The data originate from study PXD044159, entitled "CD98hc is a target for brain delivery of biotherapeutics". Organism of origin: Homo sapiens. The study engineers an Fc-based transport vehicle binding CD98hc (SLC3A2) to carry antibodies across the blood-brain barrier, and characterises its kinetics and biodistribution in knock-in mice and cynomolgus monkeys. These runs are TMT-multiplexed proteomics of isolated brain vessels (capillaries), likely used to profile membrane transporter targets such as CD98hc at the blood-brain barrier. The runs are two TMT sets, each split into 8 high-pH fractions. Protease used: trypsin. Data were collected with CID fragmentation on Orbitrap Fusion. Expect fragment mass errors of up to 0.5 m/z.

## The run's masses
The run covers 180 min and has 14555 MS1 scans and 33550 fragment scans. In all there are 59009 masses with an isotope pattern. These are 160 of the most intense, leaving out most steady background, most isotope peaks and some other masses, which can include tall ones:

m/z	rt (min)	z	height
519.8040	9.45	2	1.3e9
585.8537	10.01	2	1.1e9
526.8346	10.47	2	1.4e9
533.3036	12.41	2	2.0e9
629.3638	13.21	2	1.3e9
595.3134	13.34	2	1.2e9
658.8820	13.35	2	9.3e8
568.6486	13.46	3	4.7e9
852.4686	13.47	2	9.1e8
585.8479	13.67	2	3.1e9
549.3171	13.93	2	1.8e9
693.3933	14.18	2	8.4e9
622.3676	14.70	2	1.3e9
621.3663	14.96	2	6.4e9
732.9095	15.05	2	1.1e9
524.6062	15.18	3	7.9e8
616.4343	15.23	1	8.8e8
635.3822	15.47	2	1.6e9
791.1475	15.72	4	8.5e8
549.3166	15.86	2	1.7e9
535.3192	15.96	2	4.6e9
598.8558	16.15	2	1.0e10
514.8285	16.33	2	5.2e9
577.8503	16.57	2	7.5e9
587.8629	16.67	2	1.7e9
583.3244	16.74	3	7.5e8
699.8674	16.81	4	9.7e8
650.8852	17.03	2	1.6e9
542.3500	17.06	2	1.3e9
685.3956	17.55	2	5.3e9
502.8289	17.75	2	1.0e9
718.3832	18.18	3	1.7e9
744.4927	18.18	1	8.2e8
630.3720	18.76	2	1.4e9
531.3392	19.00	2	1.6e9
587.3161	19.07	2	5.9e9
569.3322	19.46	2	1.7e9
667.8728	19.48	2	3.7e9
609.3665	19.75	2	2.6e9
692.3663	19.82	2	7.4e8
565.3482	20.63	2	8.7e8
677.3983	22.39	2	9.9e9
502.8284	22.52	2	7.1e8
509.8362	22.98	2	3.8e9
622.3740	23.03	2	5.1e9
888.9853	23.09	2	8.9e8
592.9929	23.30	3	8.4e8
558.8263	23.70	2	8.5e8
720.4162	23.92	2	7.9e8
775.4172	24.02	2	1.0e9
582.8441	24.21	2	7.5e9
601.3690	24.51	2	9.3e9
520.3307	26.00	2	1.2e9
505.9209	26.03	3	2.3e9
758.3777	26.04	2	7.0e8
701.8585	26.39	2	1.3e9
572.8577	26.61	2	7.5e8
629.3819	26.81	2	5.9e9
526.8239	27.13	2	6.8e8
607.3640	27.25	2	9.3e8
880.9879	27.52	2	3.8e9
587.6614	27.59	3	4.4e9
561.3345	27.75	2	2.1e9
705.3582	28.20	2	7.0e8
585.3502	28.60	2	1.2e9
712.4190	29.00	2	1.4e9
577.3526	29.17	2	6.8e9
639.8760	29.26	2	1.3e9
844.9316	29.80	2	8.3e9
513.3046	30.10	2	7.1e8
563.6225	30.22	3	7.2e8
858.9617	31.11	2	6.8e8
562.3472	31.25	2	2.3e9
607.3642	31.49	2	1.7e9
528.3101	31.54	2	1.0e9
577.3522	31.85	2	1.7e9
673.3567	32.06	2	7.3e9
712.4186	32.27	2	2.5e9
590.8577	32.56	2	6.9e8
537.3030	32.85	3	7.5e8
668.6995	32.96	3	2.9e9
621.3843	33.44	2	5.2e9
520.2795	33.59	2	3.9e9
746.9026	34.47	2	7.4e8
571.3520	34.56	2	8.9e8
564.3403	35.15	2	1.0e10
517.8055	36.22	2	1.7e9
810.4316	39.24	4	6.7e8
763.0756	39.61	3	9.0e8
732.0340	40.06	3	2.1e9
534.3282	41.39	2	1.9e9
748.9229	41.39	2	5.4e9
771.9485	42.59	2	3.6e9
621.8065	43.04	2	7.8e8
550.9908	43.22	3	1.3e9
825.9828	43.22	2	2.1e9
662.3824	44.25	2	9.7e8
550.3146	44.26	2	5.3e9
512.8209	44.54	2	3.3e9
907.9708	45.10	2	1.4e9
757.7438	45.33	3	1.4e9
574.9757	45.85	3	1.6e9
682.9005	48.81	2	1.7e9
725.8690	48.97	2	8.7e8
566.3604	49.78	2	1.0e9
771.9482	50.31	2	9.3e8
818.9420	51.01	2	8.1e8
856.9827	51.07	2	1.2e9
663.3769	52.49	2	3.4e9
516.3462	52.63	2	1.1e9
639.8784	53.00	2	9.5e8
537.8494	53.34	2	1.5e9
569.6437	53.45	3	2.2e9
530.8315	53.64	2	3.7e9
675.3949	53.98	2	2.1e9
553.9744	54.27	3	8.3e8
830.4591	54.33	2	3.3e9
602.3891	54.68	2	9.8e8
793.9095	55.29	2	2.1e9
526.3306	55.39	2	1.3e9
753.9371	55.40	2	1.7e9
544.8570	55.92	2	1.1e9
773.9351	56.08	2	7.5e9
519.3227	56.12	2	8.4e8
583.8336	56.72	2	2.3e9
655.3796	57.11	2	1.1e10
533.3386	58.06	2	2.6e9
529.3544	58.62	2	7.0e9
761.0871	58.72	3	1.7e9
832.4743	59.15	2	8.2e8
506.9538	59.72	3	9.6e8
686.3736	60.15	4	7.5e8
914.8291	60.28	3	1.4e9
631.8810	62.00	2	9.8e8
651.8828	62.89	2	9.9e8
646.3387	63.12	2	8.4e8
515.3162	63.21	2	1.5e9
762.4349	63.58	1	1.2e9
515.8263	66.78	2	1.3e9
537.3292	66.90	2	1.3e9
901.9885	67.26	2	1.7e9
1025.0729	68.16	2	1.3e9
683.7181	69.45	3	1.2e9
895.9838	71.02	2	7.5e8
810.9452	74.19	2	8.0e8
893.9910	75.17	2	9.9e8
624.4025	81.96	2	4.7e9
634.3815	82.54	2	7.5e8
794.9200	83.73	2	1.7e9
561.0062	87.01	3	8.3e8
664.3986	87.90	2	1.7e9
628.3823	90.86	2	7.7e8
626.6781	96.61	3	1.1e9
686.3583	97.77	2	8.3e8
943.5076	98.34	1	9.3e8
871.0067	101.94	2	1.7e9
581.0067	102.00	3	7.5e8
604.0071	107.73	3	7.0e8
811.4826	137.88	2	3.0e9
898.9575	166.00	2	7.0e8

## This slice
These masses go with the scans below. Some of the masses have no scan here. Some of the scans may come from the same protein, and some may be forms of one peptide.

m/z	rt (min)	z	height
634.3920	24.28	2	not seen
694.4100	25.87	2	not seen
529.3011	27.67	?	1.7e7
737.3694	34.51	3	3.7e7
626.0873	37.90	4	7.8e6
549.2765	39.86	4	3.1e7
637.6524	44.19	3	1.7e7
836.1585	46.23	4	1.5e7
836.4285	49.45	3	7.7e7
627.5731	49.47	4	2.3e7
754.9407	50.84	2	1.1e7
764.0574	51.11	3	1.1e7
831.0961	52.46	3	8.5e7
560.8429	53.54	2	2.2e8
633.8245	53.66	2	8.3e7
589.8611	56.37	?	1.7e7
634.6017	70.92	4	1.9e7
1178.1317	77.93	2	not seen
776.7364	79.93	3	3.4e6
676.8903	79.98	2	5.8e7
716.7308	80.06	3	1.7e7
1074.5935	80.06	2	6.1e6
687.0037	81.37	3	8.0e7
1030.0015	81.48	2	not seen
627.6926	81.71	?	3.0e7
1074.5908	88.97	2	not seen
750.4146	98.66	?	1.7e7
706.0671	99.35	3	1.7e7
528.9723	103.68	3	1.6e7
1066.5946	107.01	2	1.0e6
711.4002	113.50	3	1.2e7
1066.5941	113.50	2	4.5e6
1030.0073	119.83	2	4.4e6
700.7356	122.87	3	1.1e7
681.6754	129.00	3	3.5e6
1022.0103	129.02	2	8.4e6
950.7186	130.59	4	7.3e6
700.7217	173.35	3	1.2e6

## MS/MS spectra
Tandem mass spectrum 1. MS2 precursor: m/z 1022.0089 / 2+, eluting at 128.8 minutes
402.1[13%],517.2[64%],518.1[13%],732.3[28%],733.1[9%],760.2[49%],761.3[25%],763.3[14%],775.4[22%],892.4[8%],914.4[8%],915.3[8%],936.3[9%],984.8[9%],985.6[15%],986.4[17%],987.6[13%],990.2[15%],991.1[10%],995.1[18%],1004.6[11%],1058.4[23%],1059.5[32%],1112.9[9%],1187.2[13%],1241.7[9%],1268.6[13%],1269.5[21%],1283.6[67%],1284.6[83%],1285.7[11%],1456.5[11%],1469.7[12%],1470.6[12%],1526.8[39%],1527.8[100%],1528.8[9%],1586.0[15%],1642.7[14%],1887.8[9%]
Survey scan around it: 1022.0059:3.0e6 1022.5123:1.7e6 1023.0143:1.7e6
Likeliest peptide: (tmt)-GDDGWPGAP(ox)GLP(ox)GFP(ox)GLR (0.40); alternatively none of these (0.60)
From: Collagen alpha-2(IV) chain (COL4A2, P08572), if the peptide is right
Fragment matches:
402.1 b2
517.2 b3
518.1 b3 isotope
732.3 a5
760.2 b5
761.3 b5 isotope
775.4 y7
914.4 b7
985.6 b8
1058.4 y10
1268.6 b11
1283.6 y13
1469.7 y14
1470.6 y14 isotope
1526.8 y15

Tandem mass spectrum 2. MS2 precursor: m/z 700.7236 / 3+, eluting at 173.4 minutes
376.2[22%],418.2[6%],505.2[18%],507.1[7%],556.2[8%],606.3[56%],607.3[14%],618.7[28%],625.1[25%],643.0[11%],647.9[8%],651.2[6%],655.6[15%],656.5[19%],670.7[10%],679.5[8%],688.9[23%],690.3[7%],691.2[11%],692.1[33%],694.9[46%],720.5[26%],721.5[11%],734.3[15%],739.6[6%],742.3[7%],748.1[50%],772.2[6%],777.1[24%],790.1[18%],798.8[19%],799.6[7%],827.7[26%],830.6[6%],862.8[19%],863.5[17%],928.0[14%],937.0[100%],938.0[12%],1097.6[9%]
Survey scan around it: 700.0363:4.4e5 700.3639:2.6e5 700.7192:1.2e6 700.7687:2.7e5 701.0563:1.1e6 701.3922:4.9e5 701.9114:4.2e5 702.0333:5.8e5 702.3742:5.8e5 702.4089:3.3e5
Likeliest peptide: VEFATLQEALAHALTEK(tmt) (0.99)
From: Nuclear mitotic apparatus protein 1 (NUMA1, Q14980)
Fragment matches:
376.2 y1 or b3
505.2 y2
556.2 y8 2+
606.3 y3
607.3 y3 isotope
656.5 y10 2+
691.2 b13 2+
694.9 p-H2O 3+
720.5 y11 2+
748.1 b14 2+
777.1 y12 2+
798.8 b15 2+
827.7 y13 2+
862.8 b16 2+ or y14 2+
937.0 y15 2+

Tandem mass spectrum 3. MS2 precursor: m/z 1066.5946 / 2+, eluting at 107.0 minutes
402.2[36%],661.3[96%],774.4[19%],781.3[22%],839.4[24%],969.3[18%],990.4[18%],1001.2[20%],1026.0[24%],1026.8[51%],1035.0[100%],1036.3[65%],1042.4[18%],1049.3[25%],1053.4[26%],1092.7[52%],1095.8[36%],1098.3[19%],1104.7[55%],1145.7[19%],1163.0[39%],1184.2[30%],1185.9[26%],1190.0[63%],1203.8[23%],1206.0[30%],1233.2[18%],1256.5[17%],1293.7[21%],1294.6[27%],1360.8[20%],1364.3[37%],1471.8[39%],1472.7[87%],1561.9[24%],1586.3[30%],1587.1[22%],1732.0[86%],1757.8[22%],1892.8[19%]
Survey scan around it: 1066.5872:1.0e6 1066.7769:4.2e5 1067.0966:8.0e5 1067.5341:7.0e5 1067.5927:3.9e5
Likeliest peptide: (tmt)-GDP(ox)GPP(ox)GP(ox)PPVILPGMK(tmt) (0.15); alternatively (tmt)-GDP(ox)GPP(ox)GPP(ox)PVILPGMK(tmt) (0.15); alternatively (tmt)-GDP(ox)GPP(ox)GPPP(ox)VILPGMK(tmt) (0.05); alternatively none of these (0.65)
Same sequence; the site is what is uncertain.
From: Collagen alpha-2(IV) chain (COL4A2, P08572), if the peptide is right
Fragment matches (top candidate):
402.2 b2
661.3 y4
774.4 y5
781.3 y13 2+
839.4 b7
1293.7 y10
1471.8 b13

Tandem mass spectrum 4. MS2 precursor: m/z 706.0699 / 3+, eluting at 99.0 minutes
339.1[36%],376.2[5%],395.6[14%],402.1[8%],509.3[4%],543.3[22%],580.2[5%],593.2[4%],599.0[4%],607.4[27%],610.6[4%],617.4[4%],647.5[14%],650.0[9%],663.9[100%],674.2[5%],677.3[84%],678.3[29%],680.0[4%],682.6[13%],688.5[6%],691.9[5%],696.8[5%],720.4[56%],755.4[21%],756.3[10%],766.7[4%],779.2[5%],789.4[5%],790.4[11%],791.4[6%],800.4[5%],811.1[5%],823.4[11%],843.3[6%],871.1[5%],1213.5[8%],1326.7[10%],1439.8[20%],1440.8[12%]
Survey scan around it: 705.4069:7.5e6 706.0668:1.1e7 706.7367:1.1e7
Likeliest peptide: (tmt)-GDP(ox)GPPGPPPVILP(ox)GMK(tmt) (0.20); alternatively (tmt)-GDPGPP(ox)GPPPVILP(ox)GMK(tmt) (0.20); alternatively (tmt)-GDP(ox)GPPGPPPVILPGM(ox)K(tmt) (0.15); alternatively (tmt)-GDPGPP(ox)GPPPVILPGM(ox)K(tmt) (0.15); alternatively none of these (0.30)
Same sequence; the site is what is uncertain.
From: Collagen alpha-2(IV) chain (COL4A2, P08572), if the peptide is right
Fragment matches (top candidate):
339.1 y4 2+
376.2 y1
395.6 y5 2+
402.1 b2
509.3 b9 2+
599.0 y9 2+
607.4 b11 2+
647.5 y10 2+
663.9 b12 2+
677.3 y4
678.3 y4 isotope
720.4 b13 2+
790.4 y5
791.4 y5 isotope
823.4 b7
871.1 b16 2+
1213.5 b11
1326.7 b12
1439.8 b13
1440.8 b13 isotope

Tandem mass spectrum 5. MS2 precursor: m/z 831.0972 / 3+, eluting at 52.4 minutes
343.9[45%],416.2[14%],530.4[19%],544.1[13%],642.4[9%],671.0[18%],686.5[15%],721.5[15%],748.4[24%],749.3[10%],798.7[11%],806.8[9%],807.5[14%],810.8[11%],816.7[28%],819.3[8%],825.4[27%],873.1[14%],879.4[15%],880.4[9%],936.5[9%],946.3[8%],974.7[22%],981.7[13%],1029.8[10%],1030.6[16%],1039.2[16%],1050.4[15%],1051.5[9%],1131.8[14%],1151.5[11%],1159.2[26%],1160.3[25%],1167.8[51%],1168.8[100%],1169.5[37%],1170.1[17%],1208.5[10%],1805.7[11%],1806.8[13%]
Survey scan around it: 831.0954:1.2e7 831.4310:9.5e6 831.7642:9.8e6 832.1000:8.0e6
Likeliest peptide: (tmt)-GEQGFMGNTGPTGAVGDRGPK(tmt) (0.99)
From: Collagen alpha-2(IV) chain (COL4A2, P08572)
Fragment matches:
343.9 y4 2+
416.2 b2
530.4 y3
544.1 b3
642.4 y11 2+
671.0 y12 2+
686.5 y4
721.5 y13 2+
748.4 b5
749.3 b5 isotope
806.8 y15 2+
825.4 p-H2O 3+
879.4 b6
880.4 b6 isotope
936.5 b7
946.3 y17 2+
974.7 y18 2+
981.7 b18 2+
1050.4 b8
1051.5 b8 isotope
1151.5 b9
1208.5 b10
1805.7 b17
1806.8 b17 isotope

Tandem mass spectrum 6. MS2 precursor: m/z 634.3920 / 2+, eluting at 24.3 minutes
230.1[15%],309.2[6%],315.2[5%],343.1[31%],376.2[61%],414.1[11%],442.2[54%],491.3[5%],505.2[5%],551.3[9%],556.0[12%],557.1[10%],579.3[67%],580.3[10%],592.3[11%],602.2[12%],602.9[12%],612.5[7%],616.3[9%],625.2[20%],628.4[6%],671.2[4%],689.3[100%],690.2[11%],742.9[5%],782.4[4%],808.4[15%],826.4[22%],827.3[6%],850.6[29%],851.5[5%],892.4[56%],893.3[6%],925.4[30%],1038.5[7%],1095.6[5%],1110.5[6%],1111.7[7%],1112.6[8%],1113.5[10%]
Likeliest peptide: (tmt)-LVHPTDK(tmt) (0.99)
From: Cytoplasmic FMR1-interacting protein 2 (CYFIP2, Q96F07) (or a close relative)
Fragment matches:
315.2 a1
343.1 b1
376.2 y1
414.1 y5 2+ or a2
442.2 b2
491.3 y2
551.3 a3
579.3 b3
580.3 b3 isotope
592.3 y3
625.2 p-H2O 2+
671.2 y4-H2O
689.3 y4
690.2 y4 isotope
808.4 y5-H2O
826.4 y5
827.3 y5 isotope
892.4 b6
893.3 b6 isotope
925.4 y6

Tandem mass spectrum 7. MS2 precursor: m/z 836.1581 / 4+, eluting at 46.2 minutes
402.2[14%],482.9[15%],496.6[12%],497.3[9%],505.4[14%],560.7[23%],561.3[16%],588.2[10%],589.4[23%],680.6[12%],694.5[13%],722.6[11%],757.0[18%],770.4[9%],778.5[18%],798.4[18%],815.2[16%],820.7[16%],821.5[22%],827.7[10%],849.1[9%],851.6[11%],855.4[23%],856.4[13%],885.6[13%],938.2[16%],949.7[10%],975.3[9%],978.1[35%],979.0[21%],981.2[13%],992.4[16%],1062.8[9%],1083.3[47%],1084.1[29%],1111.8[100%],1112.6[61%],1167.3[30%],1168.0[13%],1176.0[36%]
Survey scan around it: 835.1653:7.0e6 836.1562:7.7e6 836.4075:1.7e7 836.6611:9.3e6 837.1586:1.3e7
Likeliest peptide: none found

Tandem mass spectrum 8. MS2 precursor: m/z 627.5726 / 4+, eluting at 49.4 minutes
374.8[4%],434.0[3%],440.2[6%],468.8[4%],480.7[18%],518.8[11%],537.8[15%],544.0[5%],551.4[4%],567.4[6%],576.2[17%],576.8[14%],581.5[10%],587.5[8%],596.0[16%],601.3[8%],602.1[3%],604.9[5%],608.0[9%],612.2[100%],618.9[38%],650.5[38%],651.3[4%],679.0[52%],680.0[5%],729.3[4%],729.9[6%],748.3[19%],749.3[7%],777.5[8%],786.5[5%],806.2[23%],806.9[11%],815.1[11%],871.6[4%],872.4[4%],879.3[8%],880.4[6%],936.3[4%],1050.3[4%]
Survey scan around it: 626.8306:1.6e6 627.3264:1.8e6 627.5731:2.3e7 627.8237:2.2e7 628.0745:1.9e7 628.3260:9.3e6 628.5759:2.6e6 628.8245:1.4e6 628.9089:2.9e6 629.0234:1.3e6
Compared with scan 5, this peptide measures about 15.99 Da heavier. The peaks in common include that scan's b5, b6, b7 and b8. Shifted by that mass, divided by the ion's charge: scan 5's y11 2+ to 650.5, y12 2+ to 679.0, y13 2+ to 729.3, y15 2+ to 815.1.
Likeliest peptide: (tmt)-GEQGFMGNTGPTGAVGDRGP(ox)K(tmt) (0.55); alternatively (tmt)-GEQGFMGNTGP(ox)TGAVGDRGPK(tmt) (0.10); alternatively none of these (0.35)
Same sequence; the site is what is uncertain.
From: Collagen alpha-2(IV) chain (COL4A2, P08572), if the peptide is right
Fragment matches (top candidate):
480.7 y13-H2O 3+
518.8 y14-H2O 3+
551.4 y9 2+
576.2 b9 2+
596.0 b10-H2O 2+
601.3 b4
602.1 b4 isotope
604.9 b10 2+
650.5 y11 2+
679.0 y12 2+
729.3 y13 2+
748.3 b5
749.3 b5 isotope
777.5 y14-H2O 2+
786.5 y14 2+
815.1 y15 2+
879.3 b6
936.3 b7
1050.3 b8

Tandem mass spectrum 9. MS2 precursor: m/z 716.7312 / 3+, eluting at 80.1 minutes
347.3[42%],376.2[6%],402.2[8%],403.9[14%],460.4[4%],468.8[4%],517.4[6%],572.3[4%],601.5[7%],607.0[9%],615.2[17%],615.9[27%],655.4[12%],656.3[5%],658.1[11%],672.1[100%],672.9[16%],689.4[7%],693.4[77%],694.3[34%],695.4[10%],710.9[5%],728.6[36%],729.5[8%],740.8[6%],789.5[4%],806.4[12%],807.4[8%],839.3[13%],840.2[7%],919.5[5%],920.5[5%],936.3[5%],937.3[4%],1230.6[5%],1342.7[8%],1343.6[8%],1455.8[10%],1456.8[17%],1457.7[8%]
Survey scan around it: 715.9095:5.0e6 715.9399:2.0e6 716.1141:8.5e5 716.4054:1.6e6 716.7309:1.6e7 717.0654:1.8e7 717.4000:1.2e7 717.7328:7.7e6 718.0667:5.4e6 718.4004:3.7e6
Likeliest peptide: (tmt)-GDP(ox)GPP(ox)GPPPVILP(ox)GM(ox)K(tmt) (0.70); alternatively none of these (0.30)
From: Collagen alpha-2(IV) chain (COL4A2, P08572), if the peptide is right
Fragment matches:
347.3 y4 2+
376.2 y1
402.2 b2
403.9 y5 2+
468.8 b8 2+
517.4 b9 2+
572.3 b4
607.0 y9 2+
615.2 b11 2+
655.4 y10 2+
672.1 b12 2+
693.4 y4
694.3 y4 isotope
710.9 p-H2O 3+
728.6 b13 2+
806.4 y5
807.4 y5 isotope
839.3 b7
840.2 b7 isotope
919.5 y6
936.3 b8
1342.7 b12
1343.6 b12 isotope
1455.8 b13

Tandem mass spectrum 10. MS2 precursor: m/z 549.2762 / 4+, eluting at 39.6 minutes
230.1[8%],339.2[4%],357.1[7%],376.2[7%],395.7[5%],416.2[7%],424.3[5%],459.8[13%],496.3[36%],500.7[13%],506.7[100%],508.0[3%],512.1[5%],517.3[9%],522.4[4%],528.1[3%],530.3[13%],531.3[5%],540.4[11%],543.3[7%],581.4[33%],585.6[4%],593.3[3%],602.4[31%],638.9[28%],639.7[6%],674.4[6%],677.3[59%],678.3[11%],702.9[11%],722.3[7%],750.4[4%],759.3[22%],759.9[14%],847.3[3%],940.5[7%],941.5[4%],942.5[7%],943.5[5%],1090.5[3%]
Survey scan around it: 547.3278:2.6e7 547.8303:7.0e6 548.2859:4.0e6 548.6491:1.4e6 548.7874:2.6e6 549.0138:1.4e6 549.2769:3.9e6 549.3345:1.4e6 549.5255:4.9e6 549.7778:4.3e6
Likeliest peptide: (tmt)-GVSGFP(ox)GADGIP(ox)GHP(ox)GQGGPR (0.40); alternatively none of these (0.60)
From: Collagen alpha-2(IV) chain (COL4A2, P08572), if the peptide is right
Fragment matches:
459.8 b8 2+
496.3 y10 2+
500.7 y16-H2O 3+
506.7 y16 3+
517.3 b9 2+
530.3 b4
531.3 b4 isotope
581.4 y12 2+
593.3 b11-H2O 2+
602.4 b11 2+
638.9 y13 2+
674.4 y14 2+
677.3 b5
678.3 b5 isotope
702.9 y15 2+
750.4 y16-H2O 2+
759.3 y16 2+
847.3 b7
1090.5 b10

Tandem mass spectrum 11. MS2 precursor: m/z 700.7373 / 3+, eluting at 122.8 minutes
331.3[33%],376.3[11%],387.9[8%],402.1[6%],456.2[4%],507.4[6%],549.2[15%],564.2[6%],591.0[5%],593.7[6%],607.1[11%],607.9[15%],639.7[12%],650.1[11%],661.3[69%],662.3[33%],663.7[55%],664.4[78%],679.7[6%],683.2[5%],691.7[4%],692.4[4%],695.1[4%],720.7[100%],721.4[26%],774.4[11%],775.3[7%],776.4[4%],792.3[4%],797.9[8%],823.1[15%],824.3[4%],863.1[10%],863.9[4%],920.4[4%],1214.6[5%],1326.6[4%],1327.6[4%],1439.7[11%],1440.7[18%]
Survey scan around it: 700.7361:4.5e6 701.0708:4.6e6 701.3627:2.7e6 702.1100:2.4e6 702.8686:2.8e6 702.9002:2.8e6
Likeliest peptide: (tmt)-GDP(ox)GPPGPPPVILPGMK(tmt) (0.35); alternatively (tmt)-GDPGPP(ox)GPPPVILPGMK(tmt) (0.35); alternatively none of these (0.30)
Same sequence; the site is what is uncertain.
From: Collagen alpha-2(IV) chain (COL4A2, P08572), if the peptide is right
Fragment matches (top candidate):
331.3 y4 2+
376.3 y1
387.9 y5 2+
402.1 b2
507.4 y2
549.2 b10-H2O 2+ or b10-NH3 2+
564.2 y3
591.0 y9 2+
607.1 b11 2+
639.7 y10 2+
661.3 y4
662.3 y4 isotope
663.7 b12 2+
720.7 b13 2+
774.4 y5
797.9 b15 2+
863.1 b16 2+
920.4 b8
1326.6 b12
1327.6 b12 isotope
1439.7 b13

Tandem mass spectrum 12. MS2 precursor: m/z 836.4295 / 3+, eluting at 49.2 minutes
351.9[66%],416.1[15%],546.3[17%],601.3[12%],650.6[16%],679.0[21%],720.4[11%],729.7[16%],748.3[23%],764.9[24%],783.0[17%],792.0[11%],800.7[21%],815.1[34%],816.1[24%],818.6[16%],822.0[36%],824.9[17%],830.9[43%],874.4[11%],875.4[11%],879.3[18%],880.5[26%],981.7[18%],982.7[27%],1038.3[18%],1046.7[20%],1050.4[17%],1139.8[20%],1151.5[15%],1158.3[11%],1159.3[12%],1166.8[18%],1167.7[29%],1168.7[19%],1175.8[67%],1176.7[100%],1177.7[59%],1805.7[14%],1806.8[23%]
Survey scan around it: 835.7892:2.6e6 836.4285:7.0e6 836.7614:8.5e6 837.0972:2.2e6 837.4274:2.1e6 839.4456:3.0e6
Relative to scan 5, this peptide measures about 16.00 Da heavier. Recurring here: that scan's b2, b5, b6, b8, b9, b17 and b18 2+. Shifted by that mass, divided by the ion's charge: scan 5's y3 to 546.3, y4 2+ to 351.9, y11 2+ to 650.6, y12 2+ to 679.0, y13 2+ to 729.7.
Likeliest peptide: (tmt)-GEQGFMGNTGPTGAVGDRGP(ox)K(tmt) (0.75); alternatively none of these (0.25)
From: Collagen alpha-2(IV) chain (COL4A2, P08572), if the peptide is right
Fragment matches:
351.9 y4 2+
416.1 b2
546.3 y3
601.3 b4
650.6 y11 2+
679.0 y12 2+
720.4 a5 or y13-H2O 2+
729.7 y13 2+
748.3 b5
815.1 y15 2+
874.4 y6
879.3 b6
880.5 y16 2+
981.7 b18 2+
982.7 y18 2+
1046.7 y19 2+
1050.4 b8
1151.5 b9
1805.7 b17

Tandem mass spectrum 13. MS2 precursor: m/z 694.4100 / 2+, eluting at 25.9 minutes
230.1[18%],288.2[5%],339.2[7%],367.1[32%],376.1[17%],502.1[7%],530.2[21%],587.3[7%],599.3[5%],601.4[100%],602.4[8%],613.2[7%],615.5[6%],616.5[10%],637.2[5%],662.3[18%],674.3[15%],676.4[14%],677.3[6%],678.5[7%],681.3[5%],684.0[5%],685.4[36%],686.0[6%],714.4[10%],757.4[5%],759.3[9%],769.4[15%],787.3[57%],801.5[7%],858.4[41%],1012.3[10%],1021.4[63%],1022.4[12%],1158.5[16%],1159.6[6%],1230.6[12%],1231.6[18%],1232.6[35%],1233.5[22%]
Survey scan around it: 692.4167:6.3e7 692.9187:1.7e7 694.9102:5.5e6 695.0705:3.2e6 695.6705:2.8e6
Likeliest peptide: (tmt)-HYGSLPQK(tmt) (0.99)
From: Myelin basic protein (MBP, P02686)
Fragment matches:
339.2 a1
367.1 b1
376.1 y1
502.1 a2
530.2 b2
587.3 b3
601.4 y3
602.4 y3 isotope
674.3 b4
685.4 p-H2O 2+
714.4 y4
759.3 a5
769.4 b5-H2O
787.3 b5
801.5 y5
858.4 y6
1021.4 y7
1022.4 y7 isotope

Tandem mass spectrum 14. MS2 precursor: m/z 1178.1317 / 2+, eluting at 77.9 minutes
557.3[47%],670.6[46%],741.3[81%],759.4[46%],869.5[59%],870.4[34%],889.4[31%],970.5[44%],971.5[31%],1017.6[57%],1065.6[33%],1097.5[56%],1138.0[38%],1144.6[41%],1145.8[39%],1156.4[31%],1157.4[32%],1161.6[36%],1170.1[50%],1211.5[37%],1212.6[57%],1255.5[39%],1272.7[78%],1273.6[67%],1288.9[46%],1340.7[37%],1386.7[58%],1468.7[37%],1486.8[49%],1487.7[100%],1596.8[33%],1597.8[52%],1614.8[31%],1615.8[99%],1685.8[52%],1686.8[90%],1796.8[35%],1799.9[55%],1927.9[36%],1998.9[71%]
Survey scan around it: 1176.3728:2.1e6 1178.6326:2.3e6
Likeliest peptide: (tmt)-QAQLAQTLQQQEQASQGLR (0.90)
From: Nuclear mitotic apparatus protein 1 (NUMA1, Q14980)
Fragment matches:
557.3 b3
759.4 y7
869.5 b6
870.4 b6 isotope
970.5 b7
971.5 b7 isotope
1065.6 b8-H2O
1144.6 y10
1272.7 y11
1273.6 y11 isotope
1486.8 y13
1596.8 b12
1614.8 y14
1685.8 y15

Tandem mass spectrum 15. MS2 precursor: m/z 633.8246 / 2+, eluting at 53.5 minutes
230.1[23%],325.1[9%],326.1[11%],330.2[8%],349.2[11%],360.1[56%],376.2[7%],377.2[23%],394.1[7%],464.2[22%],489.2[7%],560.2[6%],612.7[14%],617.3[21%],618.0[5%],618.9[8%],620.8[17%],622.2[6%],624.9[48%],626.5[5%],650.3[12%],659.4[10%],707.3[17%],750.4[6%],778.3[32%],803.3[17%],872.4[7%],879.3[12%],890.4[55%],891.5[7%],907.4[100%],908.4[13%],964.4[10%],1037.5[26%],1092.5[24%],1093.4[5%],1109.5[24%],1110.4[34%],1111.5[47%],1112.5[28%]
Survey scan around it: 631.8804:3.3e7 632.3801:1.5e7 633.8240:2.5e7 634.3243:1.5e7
Likeliest peptide: (tmt)-FSWGAEGQR (0.99)
From: Myelin basic protein (MBP, P02686)
Fragment matches:
349.2 a1
360.1 y3
377.2 b1
464.2 b2
489.2 y4
560.2 y5
617.3 y6
622.2 a3
624.9 p-H2O 2+
650.3 b3
707.3 b4
750.4 a5
778.3 b5
803.3 y7
872.4 y8-H2O
879.3 a6
890.4 y8
891.5 y8 isotope
907.4 b6
908.4 b6 isotope
964.4 b7
1092.5 b8
1093.4 b8 isotope

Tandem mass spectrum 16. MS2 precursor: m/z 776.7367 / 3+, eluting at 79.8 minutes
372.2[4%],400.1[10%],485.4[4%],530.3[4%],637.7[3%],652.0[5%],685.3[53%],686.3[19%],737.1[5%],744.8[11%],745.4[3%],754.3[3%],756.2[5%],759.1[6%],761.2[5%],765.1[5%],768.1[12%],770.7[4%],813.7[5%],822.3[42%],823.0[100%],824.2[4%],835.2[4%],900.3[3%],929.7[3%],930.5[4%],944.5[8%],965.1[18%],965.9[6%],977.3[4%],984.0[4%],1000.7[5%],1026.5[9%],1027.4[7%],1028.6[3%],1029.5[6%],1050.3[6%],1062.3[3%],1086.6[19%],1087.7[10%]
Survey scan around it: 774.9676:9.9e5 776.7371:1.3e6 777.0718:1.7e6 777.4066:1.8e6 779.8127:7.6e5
Likeliest peptide: none found

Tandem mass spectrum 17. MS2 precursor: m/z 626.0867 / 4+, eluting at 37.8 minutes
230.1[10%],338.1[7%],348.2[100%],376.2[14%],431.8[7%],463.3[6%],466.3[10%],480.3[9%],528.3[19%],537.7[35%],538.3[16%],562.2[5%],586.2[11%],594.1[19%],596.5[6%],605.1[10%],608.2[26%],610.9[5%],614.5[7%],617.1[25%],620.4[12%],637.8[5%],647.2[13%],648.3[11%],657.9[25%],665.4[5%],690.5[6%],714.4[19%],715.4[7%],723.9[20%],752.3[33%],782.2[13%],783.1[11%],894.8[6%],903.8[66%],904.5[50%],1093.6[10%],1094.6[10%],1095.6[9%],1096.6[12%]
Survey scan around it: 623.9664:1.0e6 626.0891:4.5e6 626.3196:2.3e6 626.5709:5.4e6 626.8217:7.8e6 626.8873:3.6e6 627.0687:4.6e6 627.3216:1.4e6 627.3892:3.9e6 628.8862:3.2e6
Likeliest peptide: (tmt)-DNLLHQQMLQSEIQAM(ox)K(tmt) (0.45); alternatively none of these (0.55)
From: Protein-tyrosine kinase 6 (PTK6, Q13882), if the peptide is right
Fragment matches:
230.1 b2 2+
376.2 y1
596.5 b8-H2O 2+
605.1 b8 2+
637.8 y9-H2O 2+
647.2 y9 2+

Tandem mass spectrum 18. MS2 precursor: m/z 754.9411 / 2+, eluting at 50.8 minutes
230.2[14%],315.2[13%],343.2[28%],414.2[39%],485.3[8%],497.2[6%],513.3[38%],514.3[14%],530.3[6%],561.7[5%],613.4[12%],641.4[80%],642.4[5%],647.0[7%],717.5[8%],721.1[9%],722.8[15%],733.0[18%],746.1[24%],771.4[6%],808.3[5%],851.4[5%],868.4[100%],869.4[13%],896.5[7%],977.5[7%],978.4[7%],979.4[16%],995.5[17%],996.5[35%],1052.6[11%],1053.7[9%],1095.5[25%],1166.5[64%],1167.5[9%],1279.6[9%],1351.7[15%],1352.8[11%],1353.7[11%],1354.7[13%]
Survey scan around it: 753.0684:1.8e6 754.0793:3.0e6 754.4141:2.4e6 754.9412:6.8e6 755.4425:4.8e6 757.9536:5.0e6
Likeliest peptide: (tmt)-IAVQPGTVGPQGR (0.99)
From: Collagen alpha-2(IV) chain (COL4A2, P08572)
Fragment matches:
315.2 a1
343.2 b1
414.2 b2
485.3 a3
497.2 y5-NH3
513.3 b3
514.3 y5
613.4 y6 or a4
641.4 b4
642.4 b4 isotope
746.1 p-H2O 2+
771.4 y8
851.4 y9-NH3
868.4 y9
869.4 y9 isotope
896.5 b7
977.5 b8-H2O
979.4 y10-NH3
995.5 b8
996.5 y10
1052.6 b9
1053.7 b9 isotope
1095.5 y11
1166.5 y12
1167.5 y12 isotope

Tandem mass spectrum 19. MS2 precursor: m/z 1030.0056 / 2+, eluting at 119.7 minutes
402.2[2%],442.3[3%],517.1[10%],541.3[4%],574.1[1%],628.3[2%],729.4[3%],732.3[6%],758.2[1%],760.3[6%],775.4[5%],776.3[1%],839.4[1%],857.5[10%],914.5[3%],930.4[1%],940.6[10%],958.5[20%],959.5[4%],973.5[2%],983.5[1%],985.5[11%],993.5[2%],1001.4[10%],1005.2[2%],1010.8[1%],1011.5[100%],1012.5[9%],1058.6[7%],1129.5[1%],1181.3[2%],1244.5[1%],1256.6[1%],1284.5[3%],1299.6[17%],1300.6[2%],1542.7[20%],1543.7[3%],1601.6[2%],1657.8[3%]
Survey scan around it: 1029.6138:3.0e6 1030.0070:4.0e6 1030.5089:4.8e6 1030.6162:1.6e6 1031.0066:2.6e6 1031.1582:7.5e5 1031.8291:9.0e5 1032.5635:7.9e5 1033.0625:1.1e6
Likeliest peptide: (tmt)-GDDGWP(ox)GAP(ox)GLP(ox)GFP(ox)GLR (0.35); alternatively none of these (0.65)
From: Collagen alpha-2(IV) chain (COL4A2, P08572), if the peptide is right
Fragment matches:
402.2 b2
517.1 b3
732.3 a5
760.3 b5
775.4 y7
776.3 y7 isotope
930.4 b7
1001.4 b8
1058.6 y10
1284.5 b11
1299.6 y13
1300.6 y13 isotope
1542.7 y15
1543.7 y15 isotope
1601.6 b14
1657.8 y16

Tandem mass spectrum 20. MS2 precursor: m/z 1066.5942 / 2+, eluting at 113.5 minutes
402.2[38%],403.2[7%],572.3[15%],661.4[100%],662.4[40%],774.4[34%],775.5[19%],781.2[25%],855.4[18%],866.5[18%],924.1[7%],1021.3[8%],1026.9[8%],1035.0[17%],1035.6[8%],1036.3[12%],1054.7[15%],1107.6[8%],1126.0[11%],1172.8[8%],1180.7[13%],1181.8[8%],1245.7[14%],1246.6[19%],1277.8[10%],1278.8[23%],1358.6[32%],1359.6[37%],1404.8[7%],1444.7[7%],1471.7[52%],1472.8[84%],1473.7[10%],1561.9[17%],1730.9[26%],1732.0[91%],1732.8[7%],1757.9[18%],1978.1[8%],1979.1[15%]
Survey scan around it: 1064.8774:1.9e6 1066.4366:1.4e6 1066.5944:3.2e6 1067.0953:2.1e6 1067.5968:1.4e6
Likeliest peptide: (tmt)-GDP(ox)GP(ox)P(ox)GPPPVILPGMK(tmt) (0.40); alternatively none of these (0.60)
From: Collagen alpha-2(IV) chain (COL4A2, P08572), if the peptide is right
Fragment matches:
402.2 b2
403.2 b2 isotope
572.3 b4
661.4 y4
662.4 y4 isotope
774.4 y5
775.5 y5 isotope
781.2 y13 2+ or b6-NH3
855.4 b7
1180.7 y9
1181.8 y9 isotope
1245.7 b11
1277.8 y10
1358.6 b12
1471.7 b13
1730.9 y15

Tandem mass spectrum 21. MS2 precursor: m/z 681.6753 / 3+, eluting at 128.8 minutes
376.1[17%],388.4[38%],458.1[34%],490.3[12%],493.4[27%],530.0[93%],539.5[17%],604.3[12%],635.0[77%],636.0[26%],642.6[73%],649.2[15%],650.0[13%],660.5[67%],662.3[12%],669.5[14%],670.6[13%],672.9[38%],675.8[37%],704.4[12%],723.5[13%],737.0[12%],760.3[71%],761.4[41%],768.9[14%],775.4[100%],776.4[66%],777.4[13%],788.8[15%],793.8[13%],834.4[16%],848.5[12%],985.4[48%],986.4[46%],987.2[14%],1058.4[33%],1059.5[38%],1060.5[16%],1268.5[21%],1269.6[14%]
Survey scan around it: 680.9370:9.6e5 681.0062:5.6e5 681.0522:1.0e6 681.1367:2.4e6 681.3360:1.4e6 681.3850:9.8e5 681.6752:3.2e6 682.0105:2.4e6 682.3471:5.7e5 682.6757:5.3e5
Likeliest peptide: (tmt)-GDDGWPGAP(ox)GLP(ox)GFP(ox)GLR (0.40); alternatively none of these (0.60)
From: Collagen alpha-2(IV) chain (COL4A2, P08572), if the peptide is right
Fragment matches:
388.4 y7 2+
458.1 y4
493.4 b8 2+
530.0 y10 2+
635.0 b11 2+
642.6 y13 2+
662.3 y6
675.8 p-H2O 3+
760.3 b5
761.4 b5 isotope
775.4 y7
793.8 b14 2+
985.4 b8
1058.4 y10
1268.5 b11
1269.6 b11 isotope

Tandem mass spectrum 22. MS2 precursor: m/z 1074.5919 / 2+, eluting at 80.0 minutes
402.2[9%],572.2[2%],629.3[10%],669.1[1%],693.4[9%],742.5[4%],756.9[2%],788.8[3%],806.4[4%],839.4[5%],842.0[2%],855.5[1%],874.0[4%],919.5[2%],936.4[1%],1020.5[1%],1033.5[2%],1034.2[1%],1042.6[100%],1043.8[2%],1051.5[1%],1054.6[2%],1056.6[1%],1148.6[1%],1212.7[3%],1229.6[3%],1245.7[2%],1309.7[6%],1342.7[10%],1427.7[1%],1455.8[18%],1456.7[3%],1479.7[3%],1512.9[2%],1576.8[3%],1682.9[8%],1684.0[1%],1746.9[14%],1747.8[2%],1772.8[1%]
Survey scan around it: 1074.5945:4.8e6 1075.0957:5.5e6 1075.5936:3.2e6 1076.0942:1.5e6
Likeliest peptide: (tmt)-GDP(ox)GPP(ox)GPPPVILP(ox)GM(ox)K(tmt) (0.75); alternatively none of these (0.25)
From: Collagen alpha-2(IV) chain (COL4A2, P08572), if the peptide is right
Fragment matches:
402.2 b2
572.2 b4
693.4 y4
788.8 y13 2+
806.4 y5
839.4 b7
874.0 y15 2+
919.5 y6
936.4 b8
1033.5 b9
1212.7 y9
1229.6 b11
1309.7 y10
1342.7 b12
1455.8 b13
1456.7 b13 isotope
1479.7 y12
1576.8 y13
1746.9 y15
1747.8 y15 isotope
1772.8 b16

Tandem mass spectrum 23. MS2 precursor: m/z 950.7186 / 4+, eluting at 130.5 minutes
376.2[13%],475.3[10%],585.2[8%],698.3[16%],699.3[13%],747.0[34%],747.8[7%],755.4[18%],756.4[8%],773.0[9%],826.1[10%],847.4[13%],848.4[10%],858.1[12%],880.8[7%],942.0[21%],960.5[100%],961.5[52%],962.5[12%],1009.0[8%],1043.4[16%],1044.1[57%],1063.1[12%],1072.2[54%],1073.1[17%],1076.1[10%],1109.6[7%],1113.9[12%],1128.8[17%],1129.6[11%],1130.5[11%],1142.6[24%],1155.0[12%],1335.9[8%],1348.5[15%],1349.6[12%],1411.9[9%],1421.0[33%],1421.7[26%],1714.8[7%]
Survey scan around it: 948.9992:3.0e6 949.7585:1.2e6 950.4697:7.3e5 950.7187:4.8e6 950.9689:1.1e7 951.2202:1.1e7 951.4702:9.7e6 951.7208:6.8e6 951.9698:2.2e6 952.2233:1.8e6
Likeliest peptide: (tmt)-GFP(ox)GDAGLP(ox)GPP(ox)GFLGPP(ox)GPAGTP(ox)GQIDC(cam)DTDVK(tmt) (0.30); alternatively none of these (0.70)
From: Collagen alpha-2(IV) chain (COL4A2, P08572), if the peptide is right
Fragment matches:
376.2 y1
475.3 y2
747.0 y11 2+
773.0 b14 2+
826.1 y13 2+
847.4 b7
858.1 b16 2+
960.5 b8
961.5 b8 isotope
1043.4 y18 2+
1063.1 y19-H2O 2+
1072.2 y19 2+
1128.8 y20 2+
1130.5 b10
1155.0 b23 2+
1335.9 y24 2+
1421.0 y26 2+
1714.8 b16

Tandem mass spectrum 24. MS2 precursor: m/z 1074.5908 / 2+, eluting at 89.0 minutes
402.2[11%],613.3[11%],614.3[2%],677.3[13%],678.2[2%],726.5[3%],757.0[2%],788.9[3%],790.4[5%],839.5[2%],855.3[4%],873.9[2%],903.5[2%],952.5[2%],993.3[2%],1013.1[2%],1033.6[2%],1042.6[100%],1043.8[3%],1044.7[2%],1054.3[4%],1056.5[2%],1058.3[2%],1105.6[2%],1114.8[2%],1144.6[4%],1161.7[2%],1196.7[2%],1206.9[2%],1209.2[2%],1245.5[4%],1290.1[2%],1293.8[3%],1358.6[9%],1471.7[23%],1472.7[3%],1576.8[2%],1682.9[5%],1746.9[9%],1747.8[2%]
Likeliest peptide: (tmt)-GDP(ox)GP(ox)P(ox)GPPPVILP(ox)GMK(tmt) (0.30); alternatively none of these (0.70)
From: Collagen alpha-2(IV) chain (COL4A2, P08572), if the peptide is right
Fragment matches:
402.2 b2
677.3 y4
678.2 y4 isotope
788.9 y13 2+
790.4 y5
855.3 b7
903.5 y6
952.5 b8
1245.5 b11
1293.8 y10
1358.6 b12
1471.7 b13
1472.7 b13 isotope
1576.8 y13
1746.9 y15
1747.8 y15 isotope

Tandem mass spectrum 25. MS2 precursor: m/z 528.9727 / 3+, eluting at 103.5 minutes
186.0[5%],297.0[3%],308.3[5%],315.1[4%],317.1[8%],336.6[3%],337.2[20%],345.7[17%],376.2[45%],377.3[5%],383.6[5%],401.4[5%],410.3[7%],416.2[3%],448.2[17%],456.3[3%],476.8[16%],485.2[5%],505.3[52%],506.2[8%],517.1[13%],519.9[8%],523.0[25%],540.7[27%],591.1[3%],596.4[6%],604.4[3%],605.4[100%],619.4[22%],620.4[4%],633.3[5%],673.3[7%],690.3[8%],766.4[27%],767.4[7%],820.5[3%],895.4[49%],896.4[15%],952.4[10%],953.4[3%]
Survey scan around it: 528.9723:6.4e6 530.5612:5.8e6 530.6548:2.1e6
Likeliest peptide: (tmt)-LLYFEGQEK(tmt) (0.99)
From: Collagen alpha-2(IV) chain (COL4A2, P08572)
Fragment matches:
317.1 y3 2+
345.7 y4 2+
376.2 y1
377.3 y1 isotope
383.6 b4 2+
410.3 y5 2+
448.2 b5 2+
456.3 b2
476.8 b6 2+
505.3 y2
506.2 y2 isotope
523.0 p-H2O 3+
540.7 b7 2+
596.4 b8-H2O 2+
605.4 b8 2+
619.4 b3
620.4 b3 isotope
633.3 y3
690.3 y4
766.4 b4
767.4 b4 isotope
895.4 b5
896.4 b5 isotope
952.4 b6
953.4 b6 isotope

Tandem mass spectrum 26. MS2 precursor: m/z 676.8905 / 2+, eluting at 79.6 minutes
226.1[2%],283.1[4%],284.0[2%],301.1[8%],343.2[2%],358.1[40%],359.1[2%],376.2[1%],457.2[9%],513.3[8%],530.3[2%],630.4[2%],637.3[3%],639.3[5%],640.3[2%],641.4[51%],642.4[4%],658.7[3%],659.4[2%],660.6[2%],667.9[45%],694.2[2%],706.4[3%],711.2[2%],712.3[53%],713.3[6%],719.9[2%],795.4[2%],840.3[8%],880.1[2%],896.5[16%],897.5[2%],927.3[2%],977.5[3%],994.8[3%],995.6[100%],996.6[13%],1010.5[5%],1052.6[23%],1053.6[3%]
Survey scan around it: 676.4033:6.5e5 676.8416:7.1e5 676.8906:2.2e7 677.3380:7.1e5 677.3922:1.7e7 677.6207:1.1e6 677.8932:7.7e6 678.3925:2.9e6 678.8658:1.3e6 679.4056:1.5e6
Compared with scan 18, the neutral mass is about 156.10 Da lighter. The peaks in common include scan 18's b1, b3, b4, b7, b8 and b9. Shifted by that mass: scan 18's y5 to 358.1 (y4 here), y9 to 712.3 (y8 here), y10 to 840.3 (y9 here), y12 to 1010.5 (y11 here).
Likeliest peptide: (tmt)-IAVQPGTVGPQG (0.99)
From: Collagen alpha-2(IV) chain (COL4A2, P08572)
Fragment matches:
283.1 y3-H2O
301.1 y3
343.2 b1
358.1 y4
359.1 y4 isotope
457.2 y5
513.3 b3
641.4 b4
642.4 b4 isotope
667.9 p-H2O 2+
712.3 y8
713.3 y8 isotope
795.4 b6
840.3 y9
896.5 b7
897.5 b7 isotope
977.5 b8-H2O
995.6 b8
996.6 b8 isotope
1010.5 y11
1052.6 b9
1053.6 b9 isotope

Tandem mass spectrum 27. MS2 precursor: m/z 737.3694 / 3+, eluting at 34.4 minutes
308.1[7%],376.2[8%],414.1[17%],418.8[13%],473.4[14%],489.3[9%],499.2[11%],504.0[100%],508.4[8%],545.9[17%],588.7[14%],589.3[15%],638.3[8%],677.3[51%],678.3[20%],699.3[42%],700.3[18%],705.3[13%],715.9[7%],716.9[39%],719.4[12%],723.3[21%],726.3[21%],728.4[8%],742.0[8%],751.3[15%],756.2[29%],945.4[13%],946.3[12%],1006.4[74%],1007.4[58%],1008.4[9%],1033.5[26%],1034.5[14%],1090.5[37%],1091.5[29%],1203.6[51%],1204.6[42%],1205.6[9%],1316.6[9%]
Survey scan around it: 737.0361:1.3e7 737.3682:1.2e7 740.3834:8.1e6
Likeliest peptide: (tmt)-GVSGFP(ox)GADGIP(ox)GHP(ox)GQGGP(ox)R (0.35); alternatively none of these (0.65)
From: Collagen alpha-2(IV) chain (COL4A2, P08572), if the peptide is right
Fragment matches:
473.4 b3
504.0 y10 2+
545.9 b10 2+
589.3 y12 2+
677.3 b5
678.3 b5 isotope
700.3 y7
756.2 b14 2+
1033.5 b9
1034.5 b9 isotope
1090.5 b10
1091.5 b10 isotope
1203.6 b11
1204.6 b11 isotope
1316.6 b12

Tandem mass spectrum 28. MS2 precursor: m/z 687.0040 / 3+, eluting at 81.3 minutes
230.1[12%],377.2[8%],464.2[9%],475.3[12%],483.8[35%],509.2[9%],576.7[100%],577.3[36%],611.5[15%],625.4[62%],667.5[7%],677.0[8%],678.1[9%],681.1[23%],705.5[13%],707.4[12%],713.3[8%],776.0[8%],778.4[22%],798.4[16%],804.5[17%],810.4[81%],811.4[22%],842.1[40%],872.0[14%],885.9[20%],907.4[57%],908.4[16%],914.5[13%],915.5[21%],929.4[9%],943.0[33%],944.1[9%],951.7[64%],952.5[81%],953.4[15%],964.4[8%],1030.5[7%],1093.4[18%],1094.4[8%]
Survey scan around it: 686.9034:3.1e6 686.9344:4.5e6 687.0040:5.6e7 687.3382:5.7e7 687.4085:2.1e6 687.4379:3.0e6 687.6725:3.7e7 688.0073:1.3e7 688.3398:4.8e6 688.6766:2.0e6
Against scan 15, this peptide measures about 792.36 Da heavier. The peaks in common include scan 15's b1, b2, b4, b5, b6 and b7.
Likeliest peptide: (tmt)-FSWGAEGQ(deam)RPGFGYGGR (0.98)
From: Myelin basic protein (MBP, P02686)
Fragment matches:
377.2 b1
464.2 b2
483.8 y9 2+
509.2 y5
576.7 y11 2+
625.4 b9 2+
677.0 y13 2+
681.1 p-H2O 3+
705.5 y14 2+
707.4 b4
713.3 y7
776.0 b12 2+
778.4 b5
798.4 y15 2+
804.5 b13 2+
810.4 y8
811.4 y8 isotope
842.1 y16 2+
885.9 b14 2+
907.4 b6
908.4 b6 isotope
914.5 b15 2+
943.0 b16 2+
964.4 b7
1093.4 b8
1094.4 b8 isotope

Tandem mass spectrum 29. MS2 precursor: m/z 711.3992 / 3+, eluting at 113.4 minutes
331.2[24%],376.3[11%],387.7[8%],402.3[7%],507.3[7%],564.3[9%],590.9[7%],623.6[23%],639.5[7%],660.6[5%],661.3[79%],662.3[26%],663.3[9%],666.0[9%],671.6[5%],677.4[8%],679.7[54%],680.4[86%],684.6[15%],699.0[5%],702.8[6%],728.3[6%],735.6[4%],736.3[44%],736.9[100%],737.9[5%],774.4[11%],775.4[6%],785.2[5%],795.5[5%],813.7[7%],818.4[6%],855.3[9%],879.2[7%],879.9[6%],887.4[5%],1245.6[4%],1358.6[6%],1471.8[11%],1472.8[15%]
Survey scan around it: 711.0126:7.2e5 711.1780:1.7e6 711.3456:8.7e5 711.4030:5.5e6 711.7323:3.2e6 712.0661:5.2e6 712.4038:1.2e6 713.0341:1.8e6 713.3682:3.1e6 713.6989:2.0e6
Likeliest peptide: (tmt)-GDP(ox)GP(ox)P(ox)GPPPVILPGMK(tmt) (0.65); alternatively none of these (0.35)
From: Collagen alpha-2(IV) chain (COL4A2, P08572), if the peptide is right
Fragment matches:
331.2 y4 2+
376.3 y1
387.7 y5 2+
402.3 b2
507.3 y2
564.3 y3
590.9 y9 2+
623.6 b11 2+
639.5 y10 2+
661.3 y4
662.3 y4 isotope
679.7 b12 2+
736.9 b13 2+
774.4 y5
775.4 y5 isotope
813.7 b15 2+
855.3 b7
879.2 b16 2+
887.4 y6
1245.6 b11
1358.6 b12
1471.8 b13

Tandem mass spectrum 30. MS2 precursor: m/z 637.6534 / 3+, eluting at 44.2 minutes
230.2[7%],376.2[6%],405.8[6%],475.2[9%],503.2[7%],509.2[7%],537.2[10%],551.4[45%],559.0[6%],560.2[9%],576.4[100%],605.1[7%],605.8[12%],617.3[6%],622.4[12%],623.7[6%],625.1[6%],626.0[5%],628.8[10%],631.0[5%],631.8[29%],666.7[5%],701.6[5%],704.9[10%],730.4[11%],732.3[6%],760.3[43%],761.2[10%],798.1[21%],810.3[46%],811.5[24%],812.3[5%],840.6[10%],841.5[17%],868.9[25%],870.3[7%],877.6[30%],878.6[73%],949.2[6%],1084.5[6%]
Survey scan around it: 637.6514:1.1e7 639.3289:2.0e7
Against scan 28, this peptide measures about 148.05 Da lighter. Recurring here: scan 28's y5, y8, y11 2+ and y15 2+. Shifted by that mass, divided by the ion's charge: scan 28's b9 2+ to 551.4 (b8 2+ here), b13 2+ to 730.4 (b12 2+ here), b15 2+ to 840.6 (b14 2+ here), b16 2+ to 868.9 (b15 2+ here).
Likeliest peptide: (tmt)-SWGAEGQRPGFGYGGR (0.99)
From: Myelin basic protein (MBP, P02686)
Fragment matches:
405.8 y8 2+
475.2 a2
503.2 b2
509.2 y5
551.4 b8 2+
560.2 b3
576.4 y11 2+
704.9 y14 2+
730.4 b12 2+
760.3 b5
761.2 b5 isotope
798.1 y15 2+
810.3 y8
811.5 y8 isotope
840.6 b14 2+
868.9 b15 2+
1084.5 b8-NH3

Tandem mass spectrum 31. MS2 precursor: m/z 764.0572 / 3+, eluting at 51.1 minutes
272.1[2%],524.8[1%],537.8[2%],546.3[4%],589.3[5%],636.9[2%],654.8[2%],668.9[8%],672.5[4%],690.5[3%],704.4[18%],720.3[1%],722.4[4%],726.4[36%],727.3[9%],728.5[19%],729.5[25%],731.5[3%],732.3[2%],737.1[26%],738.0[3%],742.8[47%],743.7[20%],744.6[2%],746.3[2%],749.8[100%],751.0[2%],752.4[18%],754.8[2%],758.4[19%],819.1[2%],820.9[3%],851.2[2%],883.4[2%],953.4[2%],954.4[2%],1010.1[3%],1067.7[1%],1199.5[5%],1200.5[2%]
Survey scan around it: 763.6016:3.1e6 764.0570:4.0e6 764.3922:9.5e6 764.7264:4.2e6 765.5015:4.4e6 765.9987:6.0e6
Likeliest peptide: (tmt)-YLATASTM(ox)DHAR(cit)HGFLPR (0.40); alternatively none of these (0.60)
From: Myelin basic protein (MBP, P02686), if the peptide is right
Fragment matches:
546.3 y9 2+
589.3 y5
704.4 b11 2+
726.4 y6
727.3 y6 isotope
731.5 b5-H2O
732.3 b5-H2O isotope
758.4 p-H2O 3+
883.4 y7
1010.1 b16 2+
1199.5 b9
1200.5 b9 isotope

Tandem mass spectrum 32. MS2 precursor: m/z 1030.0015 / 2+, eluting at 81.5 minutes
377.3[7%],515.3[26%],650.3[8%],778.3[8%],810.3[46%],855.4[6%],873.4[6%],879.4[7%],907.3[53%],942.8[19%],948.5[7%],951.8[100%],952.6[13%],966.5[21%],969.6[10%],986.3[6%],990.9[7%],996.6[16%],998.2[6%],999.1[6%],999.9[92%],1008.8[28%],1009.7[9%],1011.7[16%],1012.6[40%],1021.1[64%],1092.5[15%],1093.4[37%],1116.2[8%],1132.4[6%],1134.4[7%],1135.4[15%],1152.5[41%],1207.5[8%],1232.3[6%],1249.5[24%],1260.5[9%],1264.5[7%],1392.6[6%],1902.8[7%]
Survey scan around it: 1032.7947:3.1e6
The same neutral mass as scan 28, in a different charge state and at about the same time. The peaks in common include scan 28's b1, b5, b6, b8, b16 2+ and y8.
Likeliest peptide: (tmt)-FSWGAEGQ(deam)RPGFGYGGR (0.85); alternatively (tmt)-FSWGAEGQR(cit)PGFGYGGR (0.05)
Same sequence; the site is what is uncertain.
From: Myelin basic protein (MBP, P02686)
Fragment matches (top candidate):
377.3 b1
650.3 b3
778.3 b5
810.3 y8
879.4 a6
907.3 b6
942.8 b16 2+
966.5 y9
1021.1 p-H2O 2+
1093.4 b8
1134.4 y11-H2O
1135.4 y11-NH3
1152.5 y11
1232.3 b9-NH3
1249.5 b9
1264.5 y12-NH3
1392.6 y14-NH3

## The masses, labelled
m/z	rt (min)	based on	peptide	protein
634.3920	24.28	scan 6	(tmt)-LVHPTDK(tmt)	CYFIP2 (or a close relative)
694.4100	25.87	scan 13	(tmt)-HYGSLPQK(tmt)	MBP
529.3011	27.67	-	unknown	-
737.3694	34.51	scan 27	(tmt)-GVSGFP(ox)GADGIP(ox)GHP(ox)GQGGP(ox)R (only a guess)	COL4A2, if the peptide is right
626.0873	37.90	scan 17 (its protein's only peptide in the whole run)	(tmt)-DNLLHQQMLQSEIQAM(ox)K(tmt) (only a guess)	PTK6, if the peptide is right (rests on one peptide)
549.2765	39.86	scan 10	(tmt)-GVSGFP(ox)GADGIP(ox)GHP(ox)GQGGPR (only a guess)	COL4A2, if the peptide is right
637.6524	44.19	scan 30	(tmt)-SWGAEGQRPGFGYGGR	MBP
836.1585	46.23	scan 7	unknown	-
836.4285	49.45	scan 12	(tmt)-GEQGFMGNTGPTGAVGDRGP(ox)K(tmt) (uncertain)	COL4A2, if the peptide is right
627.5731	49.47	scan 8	(tmt)-GEQGFMGNTGPTGAVGDRGP(ox)K(tmt) (uncertain)	COL4A2, if the peptide is right
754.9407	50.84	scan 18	(tmt)-IAVQPGTVGPQGR	COL4A2
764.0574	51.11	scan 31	(tmt)-YLATASTM(ox)DHAR(cit)HGFLPR (only a guess)	MBP, if the peptide is right
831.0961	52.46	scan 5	(tmt)-GEQGFMGNTGPTGAVGDRGPK(tmt)	COL4A2
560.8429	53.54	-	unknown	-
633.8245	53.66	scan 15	(tmt)-FSWGAEGQR	MBP
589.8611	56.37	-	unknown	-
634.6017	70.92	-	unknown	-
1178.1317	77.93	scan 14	(tmt)-QAQLAQTLQQQEQASQGLR	NUMA1
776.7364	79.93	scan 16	unknown	-
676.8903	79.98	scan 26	(tmt)-IAVQPGTVGPQG	COL4A2
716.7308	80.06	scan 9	(tmt)-GDP(ox)GPP(ox)GPPPVILP(ox)GM(ox)K(tmt) (uncertain)	COL4A2, if the peptide is right
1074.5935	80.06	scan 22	(tmt)-GDP(ox)GPP(ox)GPPPVILP(ox)GM(ox)K(tmt) (uncertain)	COL4A2, if the peptide is right
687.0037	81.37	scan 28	(tmt)-FSWGAEGQ(deam)RPGFGYGGR	MBP
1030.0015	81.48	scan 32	(tmt)-FSWGAEGQ(deam)RPGFGYGGR (site uncertain)	MBP
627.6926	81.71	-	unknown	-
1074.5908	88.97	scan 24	(tmt)-GDP(ox)GP(ox)P(ox)GPPPVILP(ox)GMK(tmt) (only a guess)	COL4A2, if the peptide is right
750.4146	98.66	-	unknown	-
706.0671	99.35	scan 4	(tmt)-GDP(ox)GPPGPPPVILP(ox)GMK(tmt) (only a guess)	COL4A2, if the peptide is right
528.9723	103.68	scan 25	(tmt)-LLYFEGQEK(tmt)	COL4A2
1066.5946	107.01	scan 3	(tmt)-GDP(ox)GPP(ox)GP(ox)PPVILPGMK(tmt) (only a guess)	COL4A2, if the peptide is right
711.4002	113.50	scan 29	(tmt)-GDP(ox)GP(ox)P(ox)GPPPVILPGMK(tmt) (uncertain)	COL4A2, if the peptide is right
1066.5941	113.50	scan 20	(tmt)-GDP(ox)GP(ox)P(ox)GPPPVILPGMK(tmt) (only a guess)	COL4A2, if the peptide is right
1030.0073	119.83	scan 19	(tmt)-GDDGWP(ox)GAP(ox)GLP(ox)GFP(ox)GLR (only a guess)	COL4A2, if the peptide is right
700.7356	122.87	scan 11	(tmt)-GDP(ox)GPPGPPPVILPGMK(tmt) (only a guess)	COL4A2, if the peptide is right
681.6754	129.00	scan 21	(tmt)-GDDGWPGAP(ox)GLP(ox)GFP(ox)GLR (only a guess)	COL4A2, if the peptide is right
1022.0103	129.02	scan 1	(tmt)-GDDGWPGAP(ox)GLP(ox)GFP(ox)GLR (only a guess)	COL4A2, if the peptide is right
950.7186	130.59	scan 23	(tmt)-GFP(ox)GDAGLP(ox)GPP(ox)GFLGPP(ox)GPAGTP(ox)GQIDC(cam)DTDVK(tmt) (only a guess)	COL4A2, if the peptide is right
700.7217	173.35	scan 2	VEFATLQEALAHALTEK(tmt)	NUMA1

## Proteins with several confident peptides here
- Scans 2 and 14: 2 peptides of Nuclear mitotic apparatus protein 1 (NUMA1, Q14980). These scans cover residues 532-550 and 1043-1059 of its 2115 residues.
- Scans 5, 18, 25 and 26: 4 peptides of Collagen alpha-2(IV) chain (COL4A2, P08572). These scans cover residues 1350-1370, 1397-1409 and 1517-1525 of its 1712 residues. Scans 1, 3, 4, 8, 9, 10, 11, 12, 19, 20, 21, 22, 23, 24, 27 and 29 may belong here too.
- Scans 13, 15, 28, 30 and 32: 4 peptides of Myelin basic protein (MBP, P02686). These scans cover residues 202-209 and 248-264 of its 304 residues. Scan 31 may belong here too.